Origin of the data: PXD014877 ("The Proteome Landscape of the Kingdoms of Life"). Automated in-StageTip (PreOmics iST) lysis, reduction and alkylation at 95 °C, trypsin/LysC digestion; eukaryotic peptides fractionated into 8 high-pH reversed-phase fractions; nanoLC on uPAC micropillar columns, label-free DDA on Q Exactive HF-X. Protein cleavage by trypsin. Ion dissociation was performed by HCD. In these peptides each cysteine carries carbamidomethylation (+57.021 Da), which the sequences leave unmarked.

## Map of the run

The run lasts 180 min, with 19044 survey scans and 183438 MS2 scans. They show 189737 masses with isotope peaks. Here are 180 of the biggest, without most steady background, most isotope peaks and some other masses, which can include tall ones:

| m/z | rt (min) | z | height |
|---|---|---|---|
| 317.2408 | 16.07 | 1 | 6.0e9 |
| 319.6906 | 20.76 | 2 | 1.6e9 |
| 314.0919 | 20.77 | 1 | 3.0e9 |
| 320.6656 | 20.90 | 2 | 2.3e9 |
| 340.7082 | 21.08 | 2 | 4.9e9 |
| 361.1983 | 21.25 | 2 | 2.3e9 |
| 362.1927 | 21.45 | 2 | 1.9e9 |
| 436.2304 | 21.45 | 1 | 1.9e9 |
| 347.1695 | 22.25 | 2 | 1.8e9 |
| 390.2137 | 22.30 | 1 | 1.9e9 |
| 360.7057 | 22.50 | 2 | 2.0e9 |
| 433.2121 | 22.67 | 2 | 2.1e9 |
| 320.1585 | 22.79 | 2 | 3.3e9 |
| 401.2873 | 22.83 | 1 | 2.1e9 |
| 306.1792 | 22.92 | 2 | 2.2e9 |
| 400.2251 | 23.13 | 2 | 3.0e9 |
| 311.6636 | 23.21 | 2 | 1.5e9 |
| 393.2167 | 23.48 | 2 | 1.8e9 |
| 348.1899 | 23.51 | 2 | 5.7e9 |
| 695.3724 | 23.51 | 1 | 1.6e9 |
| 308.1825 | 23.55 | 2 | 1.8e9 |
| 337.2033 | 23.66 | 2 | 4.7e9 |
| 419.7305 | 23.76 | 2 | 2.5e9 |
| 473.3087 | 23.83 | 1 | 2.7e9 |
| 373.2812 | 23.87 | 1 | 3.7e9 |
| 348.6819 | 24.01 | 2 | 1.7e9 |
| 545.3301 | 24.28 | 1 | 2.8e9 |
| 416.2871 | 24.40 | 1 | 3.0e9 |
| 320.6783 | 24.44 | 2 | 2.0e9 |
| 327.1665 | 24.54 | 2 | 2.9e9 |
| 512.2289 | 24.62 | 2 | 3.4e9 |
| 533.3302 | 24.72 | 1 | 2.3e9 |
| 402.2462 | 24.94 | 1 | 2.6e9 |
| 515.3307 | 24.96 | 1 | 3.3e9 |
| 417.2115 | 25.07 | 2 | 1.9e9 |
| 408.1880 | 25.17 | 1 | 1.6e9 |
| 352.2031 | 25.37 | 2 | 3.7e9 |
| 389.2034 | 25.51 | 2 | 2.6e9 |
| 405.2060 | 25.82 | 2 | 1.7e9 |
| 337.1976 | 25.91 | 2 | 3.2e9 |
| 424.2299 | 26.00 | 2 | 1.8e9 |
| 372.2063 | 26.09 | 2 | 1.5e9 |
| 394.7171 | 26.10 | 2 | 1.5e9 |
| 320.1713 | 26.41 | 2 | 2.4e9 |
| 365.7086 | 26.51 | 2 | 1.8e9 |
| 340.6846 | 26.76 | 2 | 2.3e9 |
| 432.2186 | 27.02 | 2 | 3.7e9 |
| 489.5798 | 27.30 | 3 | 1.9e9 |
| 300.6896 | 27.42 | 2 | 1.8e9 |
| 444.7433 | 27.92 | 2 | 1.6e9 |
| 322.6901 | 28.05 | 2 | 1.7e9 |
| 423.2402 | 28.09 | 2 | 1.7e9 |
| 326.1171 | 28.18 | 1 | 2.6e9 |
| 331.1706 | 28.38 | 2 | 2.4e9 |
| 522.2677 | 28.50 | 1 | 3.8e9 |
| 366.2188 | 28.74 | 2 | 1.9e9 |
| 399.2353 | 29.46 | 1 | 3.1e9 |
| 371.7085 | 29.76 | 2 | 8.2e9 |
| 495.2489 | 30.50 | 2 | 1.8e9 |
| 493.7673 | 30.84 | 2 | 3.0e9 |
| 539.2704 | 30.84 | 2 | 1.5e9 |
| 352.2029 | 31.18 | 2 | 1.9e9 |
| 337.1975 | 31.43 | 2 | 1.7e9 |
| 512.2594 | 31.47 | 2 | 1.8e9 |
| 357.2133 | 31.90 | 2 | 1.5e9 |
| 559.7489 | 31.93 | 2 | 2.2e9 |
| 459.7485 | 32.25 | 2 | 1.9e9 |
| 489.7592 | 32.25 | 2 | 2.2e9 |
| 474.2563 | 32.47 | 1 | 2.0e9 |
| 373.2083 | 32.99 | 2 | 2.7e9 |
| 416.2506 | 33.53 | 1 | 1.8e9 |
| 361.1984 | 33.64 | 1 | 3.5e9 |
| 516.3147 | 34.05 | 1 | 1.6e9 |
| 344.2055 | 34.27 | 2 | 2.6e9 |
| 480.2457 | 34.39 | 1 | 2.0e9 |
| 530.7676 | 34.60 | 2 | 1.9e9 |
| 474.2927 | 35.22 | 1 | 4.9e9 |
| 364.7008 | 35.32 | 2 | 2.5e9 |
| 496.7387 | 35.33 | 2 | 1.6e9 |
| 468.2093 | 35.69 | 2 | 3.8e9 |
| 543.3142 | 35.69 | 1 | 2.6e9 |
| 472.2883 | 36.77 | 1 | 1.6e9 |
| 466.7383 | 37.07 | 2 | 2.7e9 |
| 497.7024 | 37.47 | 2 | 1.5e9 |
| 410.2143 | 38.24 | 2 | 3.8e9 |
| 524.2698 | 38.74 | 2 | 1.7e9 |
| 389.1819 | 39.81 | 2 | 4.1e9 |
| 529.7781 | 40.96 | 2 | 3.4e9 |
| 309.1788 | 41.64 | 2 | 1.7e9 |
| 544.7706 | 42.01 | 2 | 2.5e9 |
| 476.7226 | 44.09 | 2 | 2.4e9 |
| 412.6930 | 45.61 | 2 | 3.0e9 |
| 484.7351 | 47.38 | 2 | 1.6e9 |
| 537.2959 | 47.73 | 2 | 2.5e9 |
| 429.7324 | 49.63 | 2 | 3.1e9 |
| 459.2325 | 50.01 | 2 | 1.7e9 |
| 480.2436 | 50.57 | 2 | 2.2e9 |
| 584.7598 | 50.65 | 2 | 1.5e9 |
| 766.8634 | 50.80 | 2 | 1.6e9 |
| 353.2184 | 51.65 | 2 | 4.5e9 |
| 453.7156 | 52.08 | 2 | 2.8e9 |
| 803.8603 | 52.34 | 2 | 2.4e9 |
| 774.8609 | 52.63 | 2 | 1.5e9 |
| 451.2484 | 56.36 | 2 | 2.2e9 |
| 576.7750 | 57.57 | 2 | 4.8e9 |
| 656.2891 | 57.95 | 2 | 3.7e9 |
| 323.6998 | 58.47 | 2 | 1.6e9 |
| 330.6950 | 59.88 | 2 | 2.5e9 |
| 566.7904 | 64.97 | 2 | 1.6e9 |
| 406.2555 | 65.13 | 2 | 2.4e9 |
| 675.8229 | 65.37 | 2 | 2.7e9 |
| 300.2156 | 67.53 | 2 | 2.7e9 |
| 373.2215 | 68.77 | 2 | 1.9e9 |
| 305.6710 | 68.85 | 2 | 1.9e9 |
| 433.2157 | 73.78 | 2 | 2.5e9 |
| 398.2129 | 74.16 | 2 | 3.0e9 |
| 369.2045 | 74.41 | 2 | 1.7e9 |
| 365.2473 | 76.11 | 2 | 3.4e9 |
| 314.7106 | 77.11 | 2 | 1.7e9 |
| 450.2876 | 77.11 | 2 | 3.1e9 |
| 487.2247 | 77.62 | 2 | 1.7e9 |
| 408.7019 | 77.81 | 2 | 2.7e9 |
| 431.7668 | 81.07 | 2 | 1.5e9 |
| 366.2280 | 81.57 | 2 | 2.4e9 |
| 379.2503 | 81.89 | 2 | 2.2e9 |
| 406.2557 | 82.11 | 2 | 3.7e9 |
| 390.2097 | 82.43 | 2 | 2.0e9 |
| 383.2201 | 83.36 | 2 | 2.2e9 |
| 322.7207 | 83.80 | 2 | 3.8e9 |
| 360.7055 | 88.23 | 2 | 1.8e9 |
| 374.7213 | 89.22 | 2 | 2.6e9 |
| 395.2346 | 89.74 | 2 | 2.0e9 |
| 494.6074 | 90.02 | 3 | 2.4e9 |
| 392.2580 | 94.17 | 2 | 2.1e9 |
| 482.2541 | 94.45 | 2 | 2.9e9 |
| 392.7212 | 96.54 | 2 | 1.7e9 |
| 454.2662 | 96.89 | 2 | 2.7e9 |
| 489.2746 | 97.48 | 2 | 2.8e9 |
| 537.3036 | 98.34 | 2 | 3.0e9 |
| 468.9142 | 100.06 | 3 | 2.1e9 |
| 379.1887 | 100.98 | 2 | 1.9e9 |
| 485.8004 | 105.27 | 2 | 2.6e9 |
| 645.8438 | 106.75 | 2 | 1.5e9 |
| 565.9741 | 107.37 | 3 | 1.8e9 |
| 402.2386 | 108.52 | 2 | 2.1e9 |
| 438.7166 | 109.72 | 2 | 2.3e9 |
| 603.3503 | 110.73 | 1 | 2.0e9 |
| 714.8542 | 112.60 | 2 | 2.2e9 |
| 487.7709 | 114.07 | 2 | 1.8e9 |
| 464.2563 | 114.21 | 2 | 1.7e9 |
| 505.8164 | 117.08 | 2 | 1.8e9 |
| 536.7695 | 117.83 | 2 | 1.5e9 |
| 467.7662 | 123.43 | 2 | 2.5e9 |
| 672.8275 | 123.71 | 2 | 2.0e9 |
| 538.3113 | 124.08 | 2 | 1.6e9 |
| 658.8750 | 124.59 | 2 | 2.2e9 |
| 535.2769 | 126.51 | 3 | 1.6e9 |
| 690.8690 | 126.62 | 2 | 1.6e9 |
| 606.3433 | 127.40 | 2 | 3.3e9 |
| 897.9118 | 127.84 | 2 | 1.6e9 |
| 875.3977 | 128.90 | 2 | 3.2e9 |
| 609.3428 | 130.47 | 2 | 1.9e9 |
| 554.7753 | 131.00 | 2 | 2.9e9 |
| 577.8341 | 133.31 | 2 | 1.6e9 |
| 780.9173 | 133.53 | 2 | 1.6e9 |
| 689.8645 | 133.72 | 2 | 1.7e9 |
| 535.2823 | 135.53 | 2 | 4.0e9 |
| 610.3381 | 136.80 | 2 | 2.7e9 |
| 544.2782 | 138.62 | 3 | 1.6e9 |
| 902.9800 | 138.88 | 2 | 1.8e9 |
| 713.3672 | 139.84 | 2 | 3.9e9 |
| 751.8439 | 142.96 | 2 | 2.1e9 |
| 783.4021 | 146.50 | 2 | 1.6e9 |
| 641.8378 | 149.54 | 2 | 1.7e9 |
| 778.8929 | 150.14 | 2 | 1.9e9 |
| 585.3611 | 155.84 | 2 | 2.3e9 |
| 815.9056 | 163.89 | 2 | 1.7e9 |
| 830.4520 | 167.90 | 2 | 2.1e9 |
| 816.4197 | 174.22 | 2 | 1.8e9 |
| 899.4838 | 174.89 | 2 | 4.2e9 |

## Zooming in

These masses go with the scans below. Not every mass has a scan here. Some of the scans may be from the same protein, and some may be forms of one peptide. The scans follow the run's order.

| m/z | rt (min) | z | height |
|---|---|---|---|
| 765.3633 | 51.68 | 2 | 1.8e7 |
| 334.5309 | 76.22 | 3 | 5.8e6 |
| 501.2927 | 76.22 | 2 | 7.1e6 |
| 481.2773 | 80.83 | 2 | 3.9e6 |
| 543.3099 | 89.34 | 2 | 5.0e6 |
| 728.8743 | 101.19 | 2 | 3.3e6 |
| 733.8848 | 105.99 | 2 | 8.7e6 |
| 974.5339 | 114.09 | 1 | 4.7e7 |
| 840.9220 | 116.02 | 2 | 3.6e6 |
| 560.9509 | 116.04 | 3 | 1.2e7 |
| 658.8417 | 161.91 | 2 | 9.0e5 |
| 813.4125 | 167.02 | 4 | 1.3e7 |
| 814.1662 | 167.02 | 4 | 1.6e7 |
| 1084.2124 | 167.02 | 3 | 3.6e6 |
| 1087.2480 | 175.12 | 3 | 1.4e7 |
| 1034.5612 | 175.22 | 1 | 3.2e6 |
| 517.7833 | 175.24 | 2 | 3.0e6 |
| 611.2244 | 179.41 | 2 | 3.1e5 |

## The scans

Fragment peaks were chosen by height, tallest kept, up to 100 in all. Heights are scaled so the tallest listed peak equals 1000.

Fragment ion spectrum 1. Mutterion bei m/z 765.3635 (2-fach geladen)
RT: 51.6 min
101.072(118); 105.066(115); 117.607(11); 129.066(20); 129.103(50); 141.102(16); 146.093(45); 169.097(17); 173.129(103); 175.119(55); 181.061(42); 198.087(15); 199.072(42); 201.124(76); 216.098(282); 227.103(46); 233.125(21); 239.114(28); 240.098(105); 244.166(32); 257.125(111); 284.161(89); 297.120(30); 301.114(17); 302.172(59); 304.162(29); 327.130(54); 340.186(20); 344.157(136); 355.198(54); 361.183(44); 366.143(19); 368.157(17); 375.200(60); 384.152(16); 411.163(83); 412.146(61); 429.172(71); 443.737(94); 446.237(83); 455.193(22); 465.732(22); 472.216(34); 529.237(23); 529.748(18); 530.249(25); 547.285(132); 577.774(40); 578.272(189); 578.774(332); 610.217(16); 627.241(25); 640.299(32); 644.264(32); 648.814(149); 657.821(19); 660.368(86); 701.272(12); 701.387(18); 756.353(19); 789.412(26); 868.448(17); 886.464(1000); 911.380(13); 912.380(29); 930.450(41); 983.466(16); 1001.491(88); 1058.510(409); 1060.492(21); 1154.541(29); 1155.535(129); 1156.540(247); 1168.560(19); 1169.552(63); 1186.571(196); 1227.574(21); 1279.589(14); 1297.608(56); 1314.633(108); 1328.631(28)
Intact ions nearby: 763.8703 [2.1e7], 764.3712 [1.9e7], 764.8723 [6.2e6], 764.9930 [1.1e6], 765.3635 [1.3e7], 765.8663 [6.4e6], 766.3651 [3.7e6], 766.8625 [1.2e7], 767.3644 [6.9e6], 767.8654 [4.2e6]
Labelled peaks:
y_1 +R: 175.119
y_2 +E: 304.162
y_3 +A: 375.200
y_4 +A: 446.237
y_5 +T: 547.285
y_6 +L: 660.368
y_7 +E: 789.412
y_8 +P: 886.464
y_8++: 443.737
y_9 +D: 1001.491
y_10 +G: 1058.510
y_11 +Q: 1186.571
y_12 +Q: 1314.633
y_12++: 657.821
b_2 +SQ: 216.098
b_3 +Q: 344.157
b_4 +Q: 472.216
b_5 +G: 529.237
b_6 +D: 644.264
b_11: 1155.535
y_8-H2O: 868.448
y_11-H2O: 1168.560
y_11-NH3: 1169.552
y_12-NH3: 1297.608
y_12-H2O++: 648.814
b_2-H2O: 198.087
b_2-NH3: 199.072
b_3-NH3: 327.130
b_4-NH3: 455.193
b_6-NH3: 627.241
precursor-H2O++: 756.353
internal PE: 227.103
internal QQ: 257.125
internal QGD: 301.114
internal PEL: 340.186
internal QQGD: 429.172
imm Q: 101.072
Proposed peptide: SQQQGDPELTAAER (almost certain, 99%)
Protein: Coiled-coil domain containing 97 (CCDC97, A0A8V0XTD2)

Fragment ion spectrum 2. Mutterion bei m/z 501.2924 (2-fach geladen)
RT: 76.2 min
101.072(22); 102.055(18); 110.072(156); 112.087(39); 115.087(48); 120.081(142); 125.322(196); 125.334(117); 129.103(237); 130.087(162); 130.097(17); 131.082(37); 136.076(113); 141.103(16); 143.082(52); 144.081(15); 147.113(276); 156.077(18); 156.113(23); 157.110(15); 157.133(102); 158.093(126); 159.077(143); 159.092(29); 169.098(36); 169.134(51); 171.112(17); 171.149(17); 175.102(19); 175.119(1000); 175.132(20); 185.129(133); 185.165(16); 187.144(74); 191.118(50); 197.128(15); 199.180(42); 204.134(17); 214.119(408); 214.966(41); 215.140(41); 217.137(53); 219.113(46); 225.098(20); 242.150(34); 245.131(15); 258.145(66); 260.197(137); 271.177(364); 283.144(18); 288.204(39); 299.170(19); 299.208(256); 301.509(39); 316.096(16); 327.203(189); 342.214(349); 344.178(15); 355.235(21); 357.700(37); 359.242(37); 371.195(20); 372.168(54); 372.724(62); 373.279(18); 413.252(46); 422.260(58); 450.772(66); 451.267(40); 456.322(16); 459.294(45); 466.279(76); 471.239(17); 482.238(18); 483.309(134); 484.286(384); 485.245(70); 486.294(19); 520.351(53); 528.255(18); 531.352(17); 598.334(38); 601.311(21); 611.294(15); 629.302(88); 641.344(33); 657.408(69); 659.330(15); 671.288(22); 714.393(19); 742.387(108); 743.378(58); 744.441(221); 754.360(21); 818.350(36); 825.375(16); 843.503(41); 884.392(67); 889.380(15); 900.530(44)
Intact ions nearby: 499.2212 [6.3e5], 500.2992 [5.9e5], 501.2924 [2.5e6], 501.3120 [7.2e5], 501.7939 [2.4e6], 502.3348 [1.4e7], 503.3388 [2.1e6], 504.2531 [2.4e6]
Labelled peaks:
y_1 +K: 147.113
y_2 +I: 260.197
y_3 +I: 373.279
y_4 +F: 520.351
y_5 +H: 657.408
y_6 +S: 744.441
y_6++: 372.724
y_7 +V: 843.503
y_7++: 422.260
y_8 +G: 900.530
y_8++: 450.772
b_2 +TG: 159.077
b_3 +V: 258.145
b_5 +SH: 482.238
b_6 +F: 629.302
b_7 +I: 742.387
y_1-H2O: 129.103
y_1-NH3: 130.087
y_7-H2O++: 413.252
b_6-H2O: 611.294
a_2: 131.082
a_6: 601.311
a_7: 714.393
internal SHF: 372.168
internal VSHF: 471.239
imm H: 110.072
imm F: 120.081
Proposed peptide: TGVSHFIIK (almost certain, 99%)
Protein: Fructose-2,6-bisphosphatase TIGAR (R4GIZ6)

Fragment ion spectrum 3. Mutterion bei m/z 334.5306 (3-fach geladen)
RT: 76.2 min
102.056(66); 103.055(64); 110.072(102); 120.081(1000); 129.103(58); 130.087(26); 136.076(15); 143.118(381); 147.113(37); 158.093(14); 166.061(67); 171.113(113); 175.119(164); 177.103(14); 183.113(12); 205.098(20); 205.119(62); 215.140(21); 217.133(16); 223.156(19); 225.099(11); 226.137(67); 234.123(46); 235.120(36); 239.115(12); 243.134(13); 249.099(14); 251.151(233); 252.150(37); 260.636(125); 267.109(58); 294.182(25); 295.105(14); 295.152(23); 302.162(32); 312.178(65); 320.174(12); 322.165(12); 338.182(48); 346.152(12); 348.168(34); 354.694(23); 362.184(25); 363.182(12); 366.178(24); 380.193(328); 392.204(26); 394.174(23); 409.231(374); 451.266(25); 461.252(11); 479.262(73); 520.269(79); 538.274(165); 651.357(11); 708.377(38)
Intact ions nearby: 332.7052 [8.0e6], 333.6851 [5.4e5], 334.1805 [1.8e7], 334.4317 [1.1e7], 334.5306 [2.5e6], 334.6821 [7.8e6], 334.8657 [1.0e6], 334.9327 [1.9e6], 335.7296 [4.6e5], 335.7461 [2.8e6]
Labelled peaks: no assignments
Proposed peptide: unidentified

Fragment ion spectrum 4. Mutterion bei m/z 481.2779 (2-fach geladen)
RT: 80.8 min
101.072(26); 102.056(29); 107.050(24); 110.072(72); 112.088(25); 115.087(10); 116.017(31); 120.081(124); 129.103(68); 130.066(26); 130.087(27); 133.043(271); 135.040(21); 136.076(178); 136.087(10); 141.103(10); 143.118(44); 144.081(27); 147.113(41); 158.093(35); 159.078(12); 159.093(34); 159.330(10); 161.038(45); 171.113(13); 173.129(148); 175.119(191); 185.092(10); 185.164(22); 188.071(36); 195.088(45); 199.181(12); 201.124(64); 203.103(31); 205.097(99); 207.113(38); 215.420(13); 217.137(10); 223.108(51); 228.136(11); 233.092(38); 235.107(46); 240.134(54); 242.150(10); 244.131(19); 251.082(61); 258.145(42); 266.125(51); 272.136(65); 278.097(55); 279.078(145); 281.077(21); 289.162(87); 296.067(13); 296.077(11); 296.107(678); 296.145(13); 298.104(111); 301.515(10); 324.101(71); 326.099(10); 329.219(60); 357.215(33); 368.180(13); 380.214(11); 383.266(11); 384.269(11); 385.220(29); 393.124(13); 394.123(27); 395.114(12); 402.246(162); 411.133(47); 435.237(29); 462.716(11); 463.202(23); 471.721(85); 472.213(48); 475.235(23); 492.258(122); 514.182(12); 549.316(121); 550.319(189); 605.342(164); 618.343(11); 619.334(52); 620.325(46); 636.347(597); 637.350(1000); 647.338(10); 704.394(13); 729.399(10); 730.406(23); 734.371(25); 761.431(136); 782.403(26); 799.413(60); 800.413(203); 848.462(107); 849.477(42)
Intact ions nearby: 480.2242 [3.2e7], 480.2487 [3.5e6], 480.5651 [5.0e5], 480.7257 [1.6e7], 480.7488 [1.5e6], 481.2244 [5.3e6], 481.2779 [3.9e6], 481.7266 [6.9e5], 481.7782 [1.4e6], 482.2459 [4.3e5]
Labelled peaks:
y_1 +R: 175.119
y_3 +PY: 435.237
y_4 +G: 492.258
y_5 +I: 605.342
y_7 +GV: 761.431
y_8 +S: 848.462
b_2 +IS: 201.124
b_3 +G: 258.145
b_4 +V: 357.215
y_1-NH3: 158.093
y_4-NH3: 475.235
b_3-H2O: 240.134
a_2: 173.129
a_4: 329.219
imm R-NH3: 112.088
imm Y: 136.076
Proposed peptide: ISGVIGPYR (highly likely, 95%)
Protein: Laminin subunit beta-1 (LAMB1, P07942, Homo sapiens)

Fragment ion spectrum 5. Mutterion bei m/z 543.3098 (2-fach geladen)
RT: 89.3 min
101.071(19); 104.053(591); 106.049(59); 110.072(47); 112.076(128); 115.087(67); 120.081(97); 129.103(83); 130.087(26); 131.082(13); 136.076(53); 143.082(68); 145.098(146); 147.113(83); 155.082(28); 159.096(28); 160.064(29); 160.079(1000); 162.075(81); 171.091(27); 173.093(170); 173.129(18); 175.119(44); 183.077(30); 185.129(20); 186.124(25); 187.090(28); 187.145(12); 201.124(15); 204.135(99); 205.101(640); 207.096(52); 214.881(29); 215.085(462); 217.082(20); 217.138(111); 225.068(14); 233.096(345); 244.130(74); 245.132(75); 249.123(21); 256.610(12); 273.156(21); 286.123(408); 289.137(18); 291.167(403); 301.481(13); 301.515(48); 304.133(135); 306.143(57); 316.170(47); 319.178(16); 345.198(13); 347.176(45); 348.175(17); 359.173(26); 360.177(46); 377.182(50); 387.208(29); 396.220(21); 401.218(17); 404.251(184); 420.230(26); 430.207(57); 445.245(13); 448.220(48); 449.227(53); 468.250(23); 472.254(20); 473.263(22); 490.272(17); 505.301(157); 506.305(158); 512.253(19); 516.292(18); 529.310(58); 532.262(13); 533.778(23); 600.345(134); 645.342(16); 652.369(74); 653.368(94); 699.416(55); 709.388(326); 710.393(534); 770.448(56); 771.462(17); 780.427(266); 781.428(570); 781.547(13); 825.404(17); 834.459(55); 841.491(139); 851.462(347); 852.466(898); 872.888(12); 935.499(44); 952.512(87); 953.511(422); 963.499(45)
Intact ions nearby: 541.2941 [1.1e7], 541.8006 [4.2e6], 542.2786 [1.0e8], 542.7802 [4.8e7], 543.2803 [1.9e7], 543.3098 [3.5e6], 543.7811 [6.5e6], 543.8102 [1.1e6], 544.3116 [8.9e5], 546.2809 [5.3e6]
Labelled peaks:
y_1 +R: 175.119
y_5: 529.310
y_6 +A: 600.345
y_7 +V: 699.416
y_8 +A: 770.448
y_9 +A: 841.491
b_2 +ML: 245.132
b_3 +A: 316.170
b_4 +A: 387.208
a_2: 217.138
imm M: 104.053
Proposed peptide: MLAAVAASPVR (more likely than not, 70%)
Protein: Coiled-coil domain containing 97 (CCDC97, A0A8V0XTD2), if the peptide is right

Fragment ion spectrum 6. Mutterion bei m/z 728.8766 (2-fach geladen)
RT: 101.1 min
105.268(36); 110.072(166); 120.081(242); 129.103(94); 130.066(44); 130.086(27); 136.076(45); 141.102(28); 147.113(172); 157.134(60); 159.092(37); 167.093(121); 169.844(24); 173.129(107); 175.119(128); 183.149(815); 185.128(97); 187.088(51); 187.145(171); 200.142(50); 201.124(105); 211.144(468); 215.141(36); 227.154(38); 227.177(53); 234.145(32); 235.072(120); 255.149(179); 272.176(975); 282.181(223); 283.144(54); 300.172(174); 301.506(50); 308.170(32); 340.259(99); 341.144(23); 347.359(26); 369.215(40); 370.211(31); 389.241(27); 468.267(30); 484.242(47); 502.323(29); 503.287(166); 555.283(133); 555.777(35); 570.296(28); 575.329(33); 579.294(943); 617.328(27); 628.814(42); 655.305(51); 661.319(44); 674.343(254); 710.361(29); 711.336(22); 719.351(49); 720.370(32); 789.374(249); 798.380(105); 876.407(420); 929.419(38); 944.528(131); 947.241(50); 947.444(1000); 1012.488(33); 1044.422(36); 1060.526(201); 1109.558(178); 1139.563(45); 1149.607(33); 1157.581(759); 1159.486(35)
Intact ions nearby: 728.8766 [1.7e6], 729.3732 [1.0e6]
Labelled peaks:
y_1 +K: 147.113
y_2 +S: 234.145
y_5 +PTA: 503.287
y_6 +N: 617.328
y_7 +G: 674.343
y_8 +N[+0.9840]: 789.374
y_9 +S: 876.407
y_10 +A: 947.444
y_11 +I: 1060.526
y_12 +P: 1157.581
y_12++: 579.294
b_2 +WI: 300.172
y_1-H2O: 129.103
y_1-NH3: 130.086
y_12-H2O: 1139.563
a_2: 272.176
precursor-NH3++: 720.370
internal IA-CO: 157.134
internal IP-CO: 183.149
internal IA: 185.128
internal IP: 211.144
internal PIA: 282.181
internal PIAS: 369.215
internal PIASN[+0.9840]: 484.242
imm W: 159.092
Proposed peptide: WIPIASN[+0.9840]GNPTASK (almost certain, 99%)
Protein: Coiled-coil domain containing 97 (CCDC97, A0A8V0XTD2)

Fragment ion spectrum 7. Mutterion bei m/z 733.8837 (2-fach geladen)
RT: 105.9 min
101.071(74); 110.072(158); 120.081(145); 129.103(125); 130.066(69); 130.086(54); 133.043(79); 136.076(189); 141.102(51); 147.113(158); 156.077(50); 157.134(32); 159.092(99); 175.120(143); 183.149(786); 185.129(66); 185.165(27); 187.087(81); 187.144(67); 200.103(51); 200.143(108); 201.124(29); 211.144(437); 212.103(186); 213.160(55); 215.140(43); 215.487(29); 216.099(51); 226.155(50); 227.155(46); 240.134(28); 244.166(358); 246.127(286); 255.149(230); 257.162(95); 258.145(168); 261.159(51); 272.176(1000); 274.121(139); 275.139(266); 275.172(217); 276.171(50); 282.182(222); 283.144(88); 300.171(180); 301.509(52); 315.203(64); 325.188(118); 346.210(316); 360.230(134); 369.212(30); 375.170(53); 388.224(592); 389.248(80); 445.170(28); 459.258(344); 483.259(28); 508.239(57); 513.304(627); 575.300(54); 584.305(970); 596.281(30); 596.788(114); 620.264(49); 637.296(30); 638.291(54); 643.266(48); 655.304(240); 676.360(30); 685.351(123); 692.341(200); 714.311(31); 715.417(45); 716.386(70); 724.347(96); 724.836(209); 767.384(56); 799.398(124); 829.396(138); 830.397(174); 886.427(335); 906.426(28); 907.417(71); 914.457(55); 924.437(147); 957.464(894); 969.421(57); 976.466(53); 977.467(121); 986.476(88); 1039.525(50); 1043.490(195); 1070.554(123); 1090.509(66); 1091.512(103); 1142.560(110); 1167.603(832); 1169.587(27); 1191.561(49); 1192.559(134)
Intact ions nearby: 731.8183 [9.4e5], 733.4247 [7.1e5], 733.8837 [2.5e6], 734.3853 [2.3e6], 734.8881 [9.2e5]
Labelled peaks:
y_1 +K: 147.113
y_2 +P: 244.166
y_3 +A: 315.203
y_5 +PT: 513.304
y_7 +GD: 685.351
y_8 +N: 799.398
y_9 +S: 886.427
y_10 +A: 957.464
y_11 +I: 1070.554
y_12 +P: 1167.603
y_12++: 584.305
b_2 +WI: 300.171
y_1-H2O: 129.103
y_1-NH3: 130.086
y_2-H2O: 226.155
y_12-H2O++: 575.300
a_2: 272.176
internal PIA: 282.182
internal PIAS: 369.212
internal PIASN: 483.259
imm W: 159.092
Proposed peptide: WIPIASNGDPTAPK (almost certain, 99%)
Protein: Coiled-coil domain containing 97 (CCDC97, A0A8V0XTD2)

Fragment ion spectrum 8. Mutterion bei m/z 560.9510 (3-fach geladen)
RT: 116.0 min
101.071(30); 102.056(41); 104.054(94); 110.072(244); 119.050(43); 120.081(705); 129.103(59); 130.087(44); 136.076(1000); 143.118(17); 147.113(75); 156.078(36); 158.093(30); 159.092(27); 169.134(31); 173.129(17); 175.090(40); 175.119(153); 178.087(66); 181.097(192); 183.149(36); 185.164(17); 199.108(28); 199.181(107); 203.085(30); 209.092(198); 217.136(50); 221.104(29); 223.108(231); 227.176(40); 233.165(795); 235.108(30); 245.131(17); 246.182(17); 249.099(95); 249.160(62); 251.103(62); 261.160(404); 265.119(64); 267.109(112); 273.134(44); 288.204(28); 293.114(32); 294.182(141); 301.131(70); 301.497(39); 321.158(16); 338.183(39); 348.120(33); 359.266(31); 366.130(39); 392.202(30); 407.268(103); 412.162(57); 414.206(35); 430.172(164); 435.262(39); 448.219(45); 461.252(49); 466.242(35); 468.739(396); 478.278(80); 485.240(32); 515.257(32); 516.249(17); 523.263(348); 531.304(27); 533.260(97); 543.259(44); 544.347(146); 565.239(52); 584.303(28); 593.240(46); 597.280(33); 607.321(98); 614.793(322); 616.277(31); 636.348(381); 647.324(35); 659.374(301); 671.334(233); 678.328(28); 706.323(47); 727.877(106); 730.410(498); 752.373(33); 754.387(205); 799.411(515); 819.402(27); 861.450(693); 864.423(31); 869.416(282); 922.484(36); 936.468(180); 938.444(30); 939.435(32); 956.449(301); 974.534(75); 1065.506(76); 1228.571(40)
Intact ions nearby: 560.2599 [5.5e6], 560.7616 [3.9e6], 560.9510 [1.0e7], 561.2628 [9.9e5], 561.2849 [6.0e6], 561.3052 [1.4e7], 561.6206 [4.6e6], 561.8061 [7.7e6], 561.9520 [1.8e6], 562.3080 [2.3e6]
Labelled peaks:
y_1 +R: 175.119
y_2 +Y: 338.183
y_3 +Q: 466.242
y_4 +G: 523.263
y_5 +I: 636.348
y_6 +Y: 799.411
y_7 +H: 936.468
y_7++: 468.739
y_8 +E: 1065.506
y_8++: 533.260
y_9 +Y: 1228.571
y_9++: 614.793
y_10++ +L: 671.334
y_11++ +L: 727.877
y_1-NH3: 158.093
y_2-NH3: 321.158
b_2-H2O: 209.092
b_4-H2O: 435.262
b_7-H2O: 864.423
a_1: 102.056
a_2: 199.108
internal YEH-H2O: 412.162
internal YEH: 430.172
internal LYEH: 543.259
internal YEHY: 593.240
imm Q: 101.071
imm H: 110.072
imm Y: 136.076
Proposed peptide: EPLLYEHYIGQYR (almost certain, 99%)
Protein: Coiled-coil domain containing 97 (CCDC97, A0A8V0XTD2)

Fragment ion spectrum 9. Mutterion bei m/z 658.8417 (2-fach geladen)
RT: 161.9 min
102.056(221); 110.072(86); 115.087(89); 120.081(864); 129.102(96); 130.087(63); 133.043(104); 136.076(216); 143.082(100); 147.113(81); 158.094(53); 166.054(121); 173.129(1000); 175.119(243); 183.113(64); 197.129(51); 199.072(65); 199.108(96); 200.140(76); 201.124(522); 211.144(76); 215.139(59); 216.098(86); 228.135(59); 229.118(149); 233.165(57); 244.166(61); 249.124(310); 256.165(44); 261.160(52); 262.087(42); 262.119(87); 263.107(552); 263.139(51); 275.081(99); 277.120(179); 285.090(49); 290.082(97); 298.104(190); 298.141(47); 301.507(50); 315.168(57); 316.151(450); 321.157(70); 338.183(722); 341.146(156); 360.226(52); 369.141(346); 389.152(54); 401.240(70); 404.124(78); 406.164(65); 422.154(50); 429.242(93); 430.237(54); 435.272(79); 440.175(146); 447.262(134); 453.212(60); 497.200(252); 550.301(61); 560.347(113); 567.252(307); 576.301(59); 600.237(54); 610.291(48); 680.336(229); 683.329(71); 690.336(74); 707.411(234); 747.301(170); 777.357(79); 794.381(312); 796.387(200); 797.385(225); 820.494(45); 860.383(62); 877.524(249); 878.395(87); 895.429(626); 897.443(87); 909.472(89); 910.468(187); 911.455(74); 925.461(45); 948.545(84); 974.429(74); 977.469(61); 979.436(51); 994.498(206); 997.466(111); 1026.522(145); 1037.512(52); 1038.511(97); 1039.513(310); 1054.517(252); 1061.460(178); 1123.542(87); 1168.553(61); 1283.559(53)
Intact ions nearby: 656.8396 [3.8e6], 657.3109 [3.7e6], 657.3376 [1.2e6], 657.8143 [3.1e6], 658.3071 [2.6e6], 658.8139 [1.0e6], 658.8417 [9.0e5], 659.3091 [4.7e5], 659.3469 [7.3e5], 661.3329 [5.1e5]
Labelled peaks:
y_1 +K: 147.113
y_3 +NV: 360.226
y_4 +S: 447.262
y_5 +L: 560.347
y_6 +F: 707.411
y_7 +L: 820.494
y_8 +G: 877.524
y_9 +A: 948.545
b_3 +[-17.0265]-QAD: 298.104
b_4 +A: 369.141
b_5 +A: 440.175
b_6 +G: 497.200
b_7 +L: 610.291
y_1-H2O: 129.102
y_1-NH3: 130.087
y_4-H2O: 429.242
y_4-NH3: 430.237
a_4: 341.146
internal LSN: 315.168
imm F: 120.081
Proposed peptide: [-17.0265]-QADAAGLFLSNVK (highly likely, 90%)
Protein: Fructose-2,6-bisphosphatase TIGAR (R4GIZ6)
Likely co-fragmented peptide: FEELNMDLFR (2+, m/z 657.31): y_1 175.119, b_2 277.120, b_3 406.164, y_3 435.272, y_4 550.301, y_8 1037.512

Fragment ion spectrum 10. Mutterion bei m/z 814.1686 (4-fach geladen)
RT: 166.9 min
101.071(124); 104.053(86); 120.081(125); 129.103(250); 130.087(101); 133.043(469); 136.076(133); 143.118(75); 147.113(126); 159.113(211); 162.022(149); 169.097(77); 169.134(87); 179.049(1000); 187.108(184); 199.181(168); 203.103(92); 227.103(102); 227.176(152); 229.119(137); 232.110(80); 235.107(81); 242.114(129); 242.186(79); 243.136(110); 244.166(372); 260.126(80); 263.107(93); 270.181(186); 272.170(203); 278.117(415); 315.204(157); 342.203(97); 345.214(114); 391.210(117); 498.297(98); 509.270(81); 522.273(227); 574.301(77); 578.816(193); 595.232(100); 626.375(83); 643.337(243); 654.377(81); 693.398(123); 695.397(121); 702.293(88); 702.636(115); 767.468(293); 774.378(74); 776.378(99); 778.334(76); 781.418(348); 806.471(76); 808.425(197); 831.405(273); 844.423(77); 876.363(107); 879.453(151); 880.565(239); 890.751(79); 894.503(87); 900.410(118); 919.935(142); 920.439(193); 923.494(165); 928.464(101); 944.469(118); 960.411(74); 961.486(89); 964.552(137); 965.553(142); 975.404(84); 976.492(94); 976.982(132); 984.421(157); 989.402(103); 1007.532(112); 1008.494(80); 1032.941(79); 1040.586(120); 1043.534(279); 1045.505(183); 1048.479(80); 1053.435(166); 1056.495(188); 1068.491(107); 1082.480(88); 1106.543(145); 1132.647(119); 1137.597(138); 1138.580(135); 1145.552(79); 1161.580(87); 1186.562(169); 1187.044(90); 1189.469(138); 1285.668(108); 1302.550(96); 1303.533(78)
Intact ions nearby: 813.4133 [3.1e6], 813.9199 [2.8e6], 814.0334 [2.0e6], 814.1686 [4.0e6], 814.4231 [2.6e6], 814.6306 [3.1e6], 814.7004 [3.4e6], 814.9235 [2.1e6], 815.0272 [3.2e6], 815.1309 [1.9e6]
Labelled peaks:
y_1 +K: 147.113
y_2 +P: 244.166
y_3 +A: 315.204
y_5 +CV: 574.301
y_7 +AE: 774.378
y_8 +G: 831.405
y_10 +DV: 1045.505
y_17++: 919.935
y_18++ +L: 976.492
y_19++ +C: 1056.495
b_2 +SV: 187.108
b_6: 654.377
b_7 +I: 767.468
b_8 +I: 880.565
b_9 +C: 1040.586
y_1-H2O: 129.103
y_1-NH3: 130.087
b_2-H2O: 169.097
b_16-NH3++: 920.439
a_2: 159.113
imm Q: 101.071
imm C(cam): 133.043
Proposed peptide: SVLKPEIICVCLNQDSHLVDVGAECVAPK at M+3 (highly likely, 95%)
Protein: Fructose-2,6-bisphosphatase TIGAR (R4GIZ6)

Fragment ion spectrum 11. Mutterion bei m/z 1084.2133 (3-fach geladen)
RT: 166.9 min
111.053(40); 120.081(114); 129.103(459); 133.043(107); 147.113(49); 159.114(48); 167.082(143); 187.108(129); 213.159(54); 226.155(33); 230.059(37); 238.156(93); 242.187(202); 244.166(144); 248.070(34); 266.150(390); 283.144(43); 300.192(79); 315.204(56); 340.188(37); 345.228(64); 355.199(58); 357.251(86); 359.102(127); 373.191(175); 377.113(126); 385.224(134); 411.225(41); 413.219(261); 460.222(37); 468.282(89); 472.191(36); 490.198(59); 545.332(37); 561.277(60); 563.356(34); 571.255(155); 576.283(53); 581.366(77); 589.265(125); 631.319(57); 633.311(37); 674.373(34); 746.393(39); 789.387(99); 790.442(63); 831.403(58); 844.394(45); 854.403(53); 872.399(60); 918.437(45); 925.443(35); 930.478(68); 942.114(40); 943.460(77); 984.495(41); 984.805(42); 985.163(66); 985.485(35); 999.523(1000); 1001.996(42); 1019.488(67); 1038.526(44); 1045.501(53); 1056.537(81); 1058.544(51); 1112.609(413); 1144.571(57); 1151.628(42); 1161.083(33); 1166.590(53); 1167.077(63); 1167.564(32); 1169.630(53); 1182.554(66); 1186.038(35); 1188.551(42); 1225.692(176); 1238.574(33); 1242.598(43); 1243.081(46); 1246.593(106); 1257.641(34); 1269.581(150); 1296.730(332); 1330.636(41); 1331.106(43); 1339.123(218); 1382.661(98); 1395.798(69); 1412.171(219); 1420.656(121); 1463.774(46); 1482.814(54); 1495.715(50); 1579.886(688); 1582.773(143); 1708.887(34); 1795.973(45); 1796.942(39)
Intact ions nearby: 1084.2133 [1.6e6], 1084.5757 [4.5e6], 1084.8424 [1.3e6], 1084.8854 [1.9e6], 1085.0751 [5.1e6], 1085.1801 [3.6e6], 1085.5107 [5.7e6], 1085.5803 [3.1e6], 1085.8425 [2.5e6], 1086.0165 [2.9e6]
Labelled peaks:
y_1 +K: 147.113
y_2 +P: 244.166
y_3 +A: 315.204
y_8: 831.403
y_9 +V: 930.478
y_10 +D: 1045.501
y_11 +V: 1144.571
y_12 +L: 1257.641
y_21++: 1186.038
y_22++ +I: 1242.598
y_25++ +PEI: 1412.171
b_2 +SV: 187.108
b_3 +L: 300.192
b_20++: 1161.083
y_1-H2O: 129.103
y_2-H2O: 226.155
y_16-NH3++: 854.403
b_24-NH3++: 1330.636
b_27-NH3++: 1495.715
a_2: 159.114
imm C(cam): 133.043
Proposed peptide: SVLKPEIICVCLNQDSHLVDVGAECVAPK (highly likely, 90%)
Protein: Fructose-2,6-bisphosphatase TIGAR (R4GIZ6)

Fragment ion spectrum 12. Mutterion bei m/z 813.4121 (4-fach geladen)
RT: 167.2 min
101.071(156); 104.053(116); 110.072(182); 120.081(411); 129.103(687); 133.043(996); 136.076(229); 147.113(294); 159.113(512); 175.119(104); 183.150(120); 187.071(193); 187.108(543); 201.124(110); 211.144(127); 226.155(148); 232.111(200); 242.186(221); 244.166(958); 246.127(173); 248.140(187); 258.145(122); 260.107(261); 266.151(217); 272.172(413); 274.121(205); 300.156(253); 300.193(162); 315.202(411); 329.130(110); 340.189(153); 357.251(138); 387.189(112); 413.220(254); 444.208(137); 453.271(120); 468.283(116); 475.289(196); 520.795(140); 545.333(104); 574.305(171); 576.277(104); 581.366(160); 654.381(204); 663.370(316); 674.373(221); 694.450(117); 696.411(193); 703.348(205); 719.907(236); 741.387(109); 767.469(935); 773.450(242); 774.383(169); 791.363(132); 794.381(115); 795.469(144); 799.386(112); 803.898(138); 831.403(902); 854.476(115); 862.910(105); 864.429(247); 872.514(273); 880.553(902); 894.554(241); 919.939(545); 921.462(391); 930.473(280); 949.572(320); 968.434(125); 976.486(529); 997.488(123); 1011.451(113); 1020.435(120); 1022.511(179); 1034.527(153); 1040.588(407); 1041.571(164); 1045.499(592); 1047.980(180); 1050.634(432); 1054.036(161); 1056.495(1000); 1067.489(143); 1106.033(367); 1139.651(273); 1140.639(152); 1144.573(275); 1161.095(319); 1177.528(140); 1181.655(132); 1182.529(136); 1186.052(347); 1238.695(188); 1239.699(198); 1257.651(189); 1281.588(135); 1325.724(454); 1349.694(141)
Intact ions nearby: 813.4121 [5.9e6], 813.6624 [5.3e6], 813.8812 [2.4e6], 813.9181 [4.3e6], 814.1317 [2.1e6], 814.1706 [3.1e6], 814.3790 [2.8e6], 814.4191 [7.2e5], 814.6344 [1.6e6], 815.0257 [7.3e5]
Same neutral mass as scan 11, at another charge and at about the same time. Shared peaks include scan 11's y_2, y_3, y_8, y_9, y_10, y_11, y_12 and y_21++.
Labelled peaks:
y_1 +K: 147.113
y_2 +P: 244.166
y_3 +A: 315.202
y_5 +CV: 574.305
y_6 +E: 703.348
y_7 +A: 774.383
y_8 +G: 831.403
y_9 +V: 930.473
y_10 +D: 1045.499
y_11 +V: 1144.573
y_12 +L: 1257.651
y_16++: 862.910
y_17++ +N: 919.939
y_18++ +L: 976.486
y_19++ +C: 1056.495
y_20++ +V: 1106.033
y_21++ +C: 1186.052
b_2 +SV: 187.108
b_3 +L: 300.193
b_6 +KPE: 654.381
b_7 +I: 767.469
b_8 +I: 880.553
b_9 +C: 1040.588
b_9++: 520.795
b_10 +V: 1139.651
b_17++: 997.488
b_18++ +L: 1054.036
b_20++ +VD: 1161.095
y_1-H2O: 129.103
y_2-H2O: 226.155
y_19-NH3++: 1047.980
y_21-NH3++: 1177.528
a_2: 159.113
internal CV-CO: 232.111
internal LK: 242.186
internal IC-CO: 246.127
internal CV: 260.107
internal IC: 274.121
internal PEI: 340.189
internal PEII: 453.271
internal LKPE: 468.283
imm Q: 101.071
imm H: 110.072
imm C(cam): 133.043
Proposed peptide: SVLKPEIICVCLNQDSHLVDVGAECVAPK (almost certain, 99%)
Protein: Fructose-2,6-bisphosphatase TIGAR (R4GIZ6)

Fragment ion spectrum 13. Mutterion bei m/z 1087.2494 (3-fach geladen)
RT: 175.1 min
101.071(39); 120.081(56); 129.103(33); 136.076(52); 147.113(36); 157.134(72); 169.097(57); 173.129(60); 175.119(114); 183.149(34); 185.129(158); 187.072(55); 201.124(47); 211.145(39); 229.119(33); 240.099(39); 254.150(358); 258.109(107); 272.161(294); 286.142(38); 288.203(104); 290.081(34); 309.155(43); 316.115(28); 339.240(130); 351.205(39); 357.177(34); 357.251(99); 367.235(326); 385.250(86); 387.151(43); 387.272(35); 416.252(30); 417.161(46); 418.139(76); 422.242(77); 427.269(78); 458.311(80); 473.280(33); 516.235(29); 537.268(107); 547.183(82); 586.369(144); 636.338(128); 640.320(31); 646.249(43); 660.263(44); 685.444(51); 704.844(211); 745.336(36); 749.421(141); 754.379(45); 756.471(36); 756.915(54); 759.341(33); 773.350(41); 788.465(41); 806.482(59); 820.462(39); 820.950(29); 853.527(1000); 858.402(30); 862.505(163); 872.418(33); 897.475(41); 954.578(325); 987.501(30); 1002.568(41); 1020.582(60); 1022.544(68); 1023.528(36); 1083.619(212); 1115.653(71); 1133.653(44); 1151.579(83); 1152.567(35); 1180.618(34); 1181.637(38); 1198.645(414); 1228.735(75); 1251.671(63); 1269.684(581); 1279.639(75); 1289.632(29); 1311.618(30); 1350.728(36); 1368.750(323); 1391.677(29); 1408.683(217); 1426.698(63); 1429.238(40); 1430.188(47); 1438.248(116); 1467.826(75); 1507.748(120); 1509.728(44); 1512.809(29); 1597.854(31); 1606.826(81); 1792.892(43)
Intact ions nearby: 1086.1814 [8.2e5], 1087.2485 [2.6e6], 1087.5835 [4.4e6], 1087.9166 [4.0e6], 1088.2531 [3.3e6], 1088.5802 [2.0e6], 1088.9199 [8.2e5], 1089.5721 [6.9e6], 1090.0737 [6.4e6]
Labelled peaks:
y_1 +R: 175.119
y_2 +L: 288.203
y_3 +V: 387.272
y_4 +A: 458.311
y_5 +Q: 586.369
y_6 +V: 685.444
y_7 +A: 756.471
y_8 +P: 853.527
y_8++: 427.269
y_9 +T: 954.578
y_10 +E: 1083.619
y_11 +D: 1198.645
y_12 +A: 1269.684
y_13 +V: 1368.750
y_14 +V: 1467.826
y_26++: 1438.248
b_2 +AL: 185.129
b_3 +S: 272.161
b_4 +I: 385.250
b_8: 806.482
b_10 +DV: 1020.582
b_11 +L: 1133.653
y_12-H2O: 1251.671
y_13-H2O: 1350.728
y_26-H2O++: 1429.238
b_3-H2O: 254.150
b_4-H2O: 367.235
b_8-H2O: 788.465
b_10-H2O: 1002.568
b_11-H2O: 1115.653
b_12-H2O: 1228.735
a_2: 157.134
a_4: 357.251
internal PA: 169.097
internal LS-CO: 173.129
internal IP-CO: 183.149
internal AD: 187.072
internal LS: 201.124
internal IP: 211.145
internal ID: 229.119
internal EQ-H2O: 240.099
internal EQ: 258.109
internal VAD: 286.142
internal CE: 290.081
internal PPN: 309.155
internal ADE: 316.115
internal QEV: 357.177
internal EQE: 387.151
internal ADET: 417.161
internal CEQ: 418.139
internal IPPN: 422.242
internal PPNID: 537.268
internal CEQE: 547.183
internal PPNIDV: 636.338
imm Q: 101.071
Proposed peptide: ALSIPPNIDVLLCEQEVVADETPAVQAVLR (almost certain, 99%)
Protein: ATP-binding cassette sub-family F member 1 (ABCF1, Q8NE71, Homo sapiens)

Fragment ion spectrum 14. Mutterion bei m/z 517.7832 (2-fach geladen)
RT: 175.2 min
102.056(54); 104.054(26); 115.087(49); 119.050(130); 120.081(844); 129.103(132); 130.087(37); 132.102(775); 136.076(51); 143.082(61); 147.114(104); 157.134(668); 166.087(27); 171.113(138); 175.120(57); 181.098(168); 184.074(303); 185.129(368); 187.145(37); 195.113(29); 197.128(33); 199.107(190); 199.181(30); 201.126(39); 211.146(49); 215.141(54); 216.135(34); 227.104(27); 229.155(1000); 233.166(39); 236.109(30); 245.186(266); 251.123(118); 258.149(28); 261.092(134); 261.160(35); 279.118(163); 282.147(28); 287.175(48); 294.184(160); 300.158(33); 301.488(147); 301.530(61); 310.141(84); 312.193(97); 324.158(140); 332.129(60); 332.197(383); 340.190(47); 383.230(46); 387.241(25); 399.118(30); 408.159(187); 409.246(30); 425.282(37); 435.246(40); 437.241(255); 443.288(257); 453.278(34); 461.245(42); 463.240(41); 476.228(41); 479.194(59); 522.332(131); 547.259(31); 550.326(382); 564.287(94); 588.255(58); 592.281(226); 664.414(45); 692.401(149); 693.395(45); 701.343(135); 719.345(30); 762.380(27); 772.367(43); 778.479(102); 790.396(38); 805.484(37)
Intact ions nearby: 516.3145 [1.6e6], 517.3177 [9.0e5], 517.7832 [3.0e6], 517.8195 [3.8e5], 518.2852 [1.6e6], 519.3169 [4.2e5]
Labelled peaks:
y_1 +L: 132.102
y_2 +L: 245.186
y_4 +PT: 443.288
b_2 +AL: 185.129
b_3 +F: 332.197
b_4 +M: 463.240
b_5 +E: 592.281
y_4-H2O: 425.282
b_7-H2O: 772.367
a_2: 157.134
a_4: 435.246
a_5: 564.287
internal PTL-H2O: 294.184
internal PTL: 312.193
internal FME: 408.159
imm E: 102.056
imm M: 104.054
imm F: 120.081
Proposed peptide: ALFMEPTLL (almost certain, 99%)
Protein: ATP-binding cassette sub-family F member 1 (ABCF1, Q8NE71, Homo sapiens)

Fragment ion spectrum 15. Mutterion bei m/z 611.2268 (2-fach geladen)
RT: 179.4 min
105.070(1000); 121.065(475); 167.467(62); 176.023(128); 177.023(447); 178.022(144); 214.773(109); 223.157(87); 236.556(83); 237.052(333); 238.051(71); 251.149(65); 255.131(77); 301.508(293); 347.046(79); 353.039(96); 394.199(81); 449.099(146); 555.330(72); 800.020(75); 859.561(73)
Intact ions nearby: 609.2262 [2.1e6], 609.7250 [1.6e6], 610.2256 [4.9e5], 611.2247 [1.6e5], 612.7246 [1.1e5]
Labelled peaks: no assignments
Proposed peptide: no confident match

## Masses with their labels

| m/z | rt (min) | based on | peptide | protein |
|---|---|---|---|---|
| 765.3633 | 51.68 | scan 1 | SQQQGDPELTAAER | CCDC97 |
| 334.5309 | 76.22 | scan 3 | unlabelled | - |
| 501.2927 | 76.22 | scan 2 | TGVSHFIIK | Fructose-2,6-bisphosphatase TIGAR (R4GIZ6) |
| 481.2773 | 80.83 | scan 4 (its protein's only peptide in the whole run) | ISGVIGPYR | LAMB1 (rests on one peptide) |
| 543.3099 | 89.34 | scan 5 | MLAAVAASPVR (uncertain) | CCDC97, if the peptide is right |
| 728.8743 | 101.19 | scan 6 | WIPIASN[+0.9840]GNPTASK | CCDC97 |
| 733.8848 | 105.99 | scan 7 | WIPIASNGDPTAPK | CCDC97 |
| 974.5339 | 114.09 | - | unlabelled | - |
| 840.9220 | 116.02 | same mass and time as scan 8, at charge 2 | EPLLYEHYIGQYR | CCDC97 |
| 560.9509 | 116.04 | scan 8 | EPLLYEHYIGQYR | CCDC97 |
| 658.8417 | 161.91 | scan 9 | [-17.0265]-QADAAGLFLSNVK | Fructose-2,6-bisphosphatase TIGAR (R4GIZ6) |
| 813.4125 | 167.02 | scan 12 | SVLKPEIICVCLNQDSHLVDVGAECVAPK | Fructose-2,6-bisphosphatase TIGAR (R4GIZ6) |
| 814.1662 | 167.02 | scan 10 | SVLKPEIICVCLNQDSHLVDVGAECVAPK at M+3 | Fructose-2,6-bisphosphatase TIGAR (R4GIZ6) |
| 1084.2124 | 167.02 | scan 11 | SVLKPEIICVCLNQDSHLVDVGAECVAPK | Fructose-2,6-bisphosphatase TIGAR (R4GIZ6) |
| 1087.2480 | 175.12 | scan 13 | ALSIPPNIDVLLCEQEVVADETPAVQAVLR | ABCF1 |
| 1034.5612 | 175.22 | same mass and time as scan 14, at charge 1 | ALFMEPTLL | ABCF1 |
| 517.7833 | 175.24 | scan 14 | ALFMEPTLL | ABCF1 |
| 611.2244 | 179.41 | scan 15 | unlabelled | - |

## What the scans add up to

- Scans 1, 6, 7 and 8: 4 peptides of Coiled-coil domain containing 97 (CCDC97, A0A8V0XTD2). These scans cover residues 16-43, 231-244 and 343-355 of its 487 residues. Scan 5 may belong here too.
- Scans 2, 9, 10, 11 and 12: 3 peptides of Fructose-2,6-bisphosphatase TIGAR (R4GIZ6). These scans cover residues 38-50, 237-245 and 250-278 of its 280 residues.
- Scans 13 and 14: 2 peptides of ATP-binding cassette sub-family F member 1 (ABCF1, Q8NE71, Homo sapiens). These scans cover residues 353-382 and 465-473 of its 845 residues.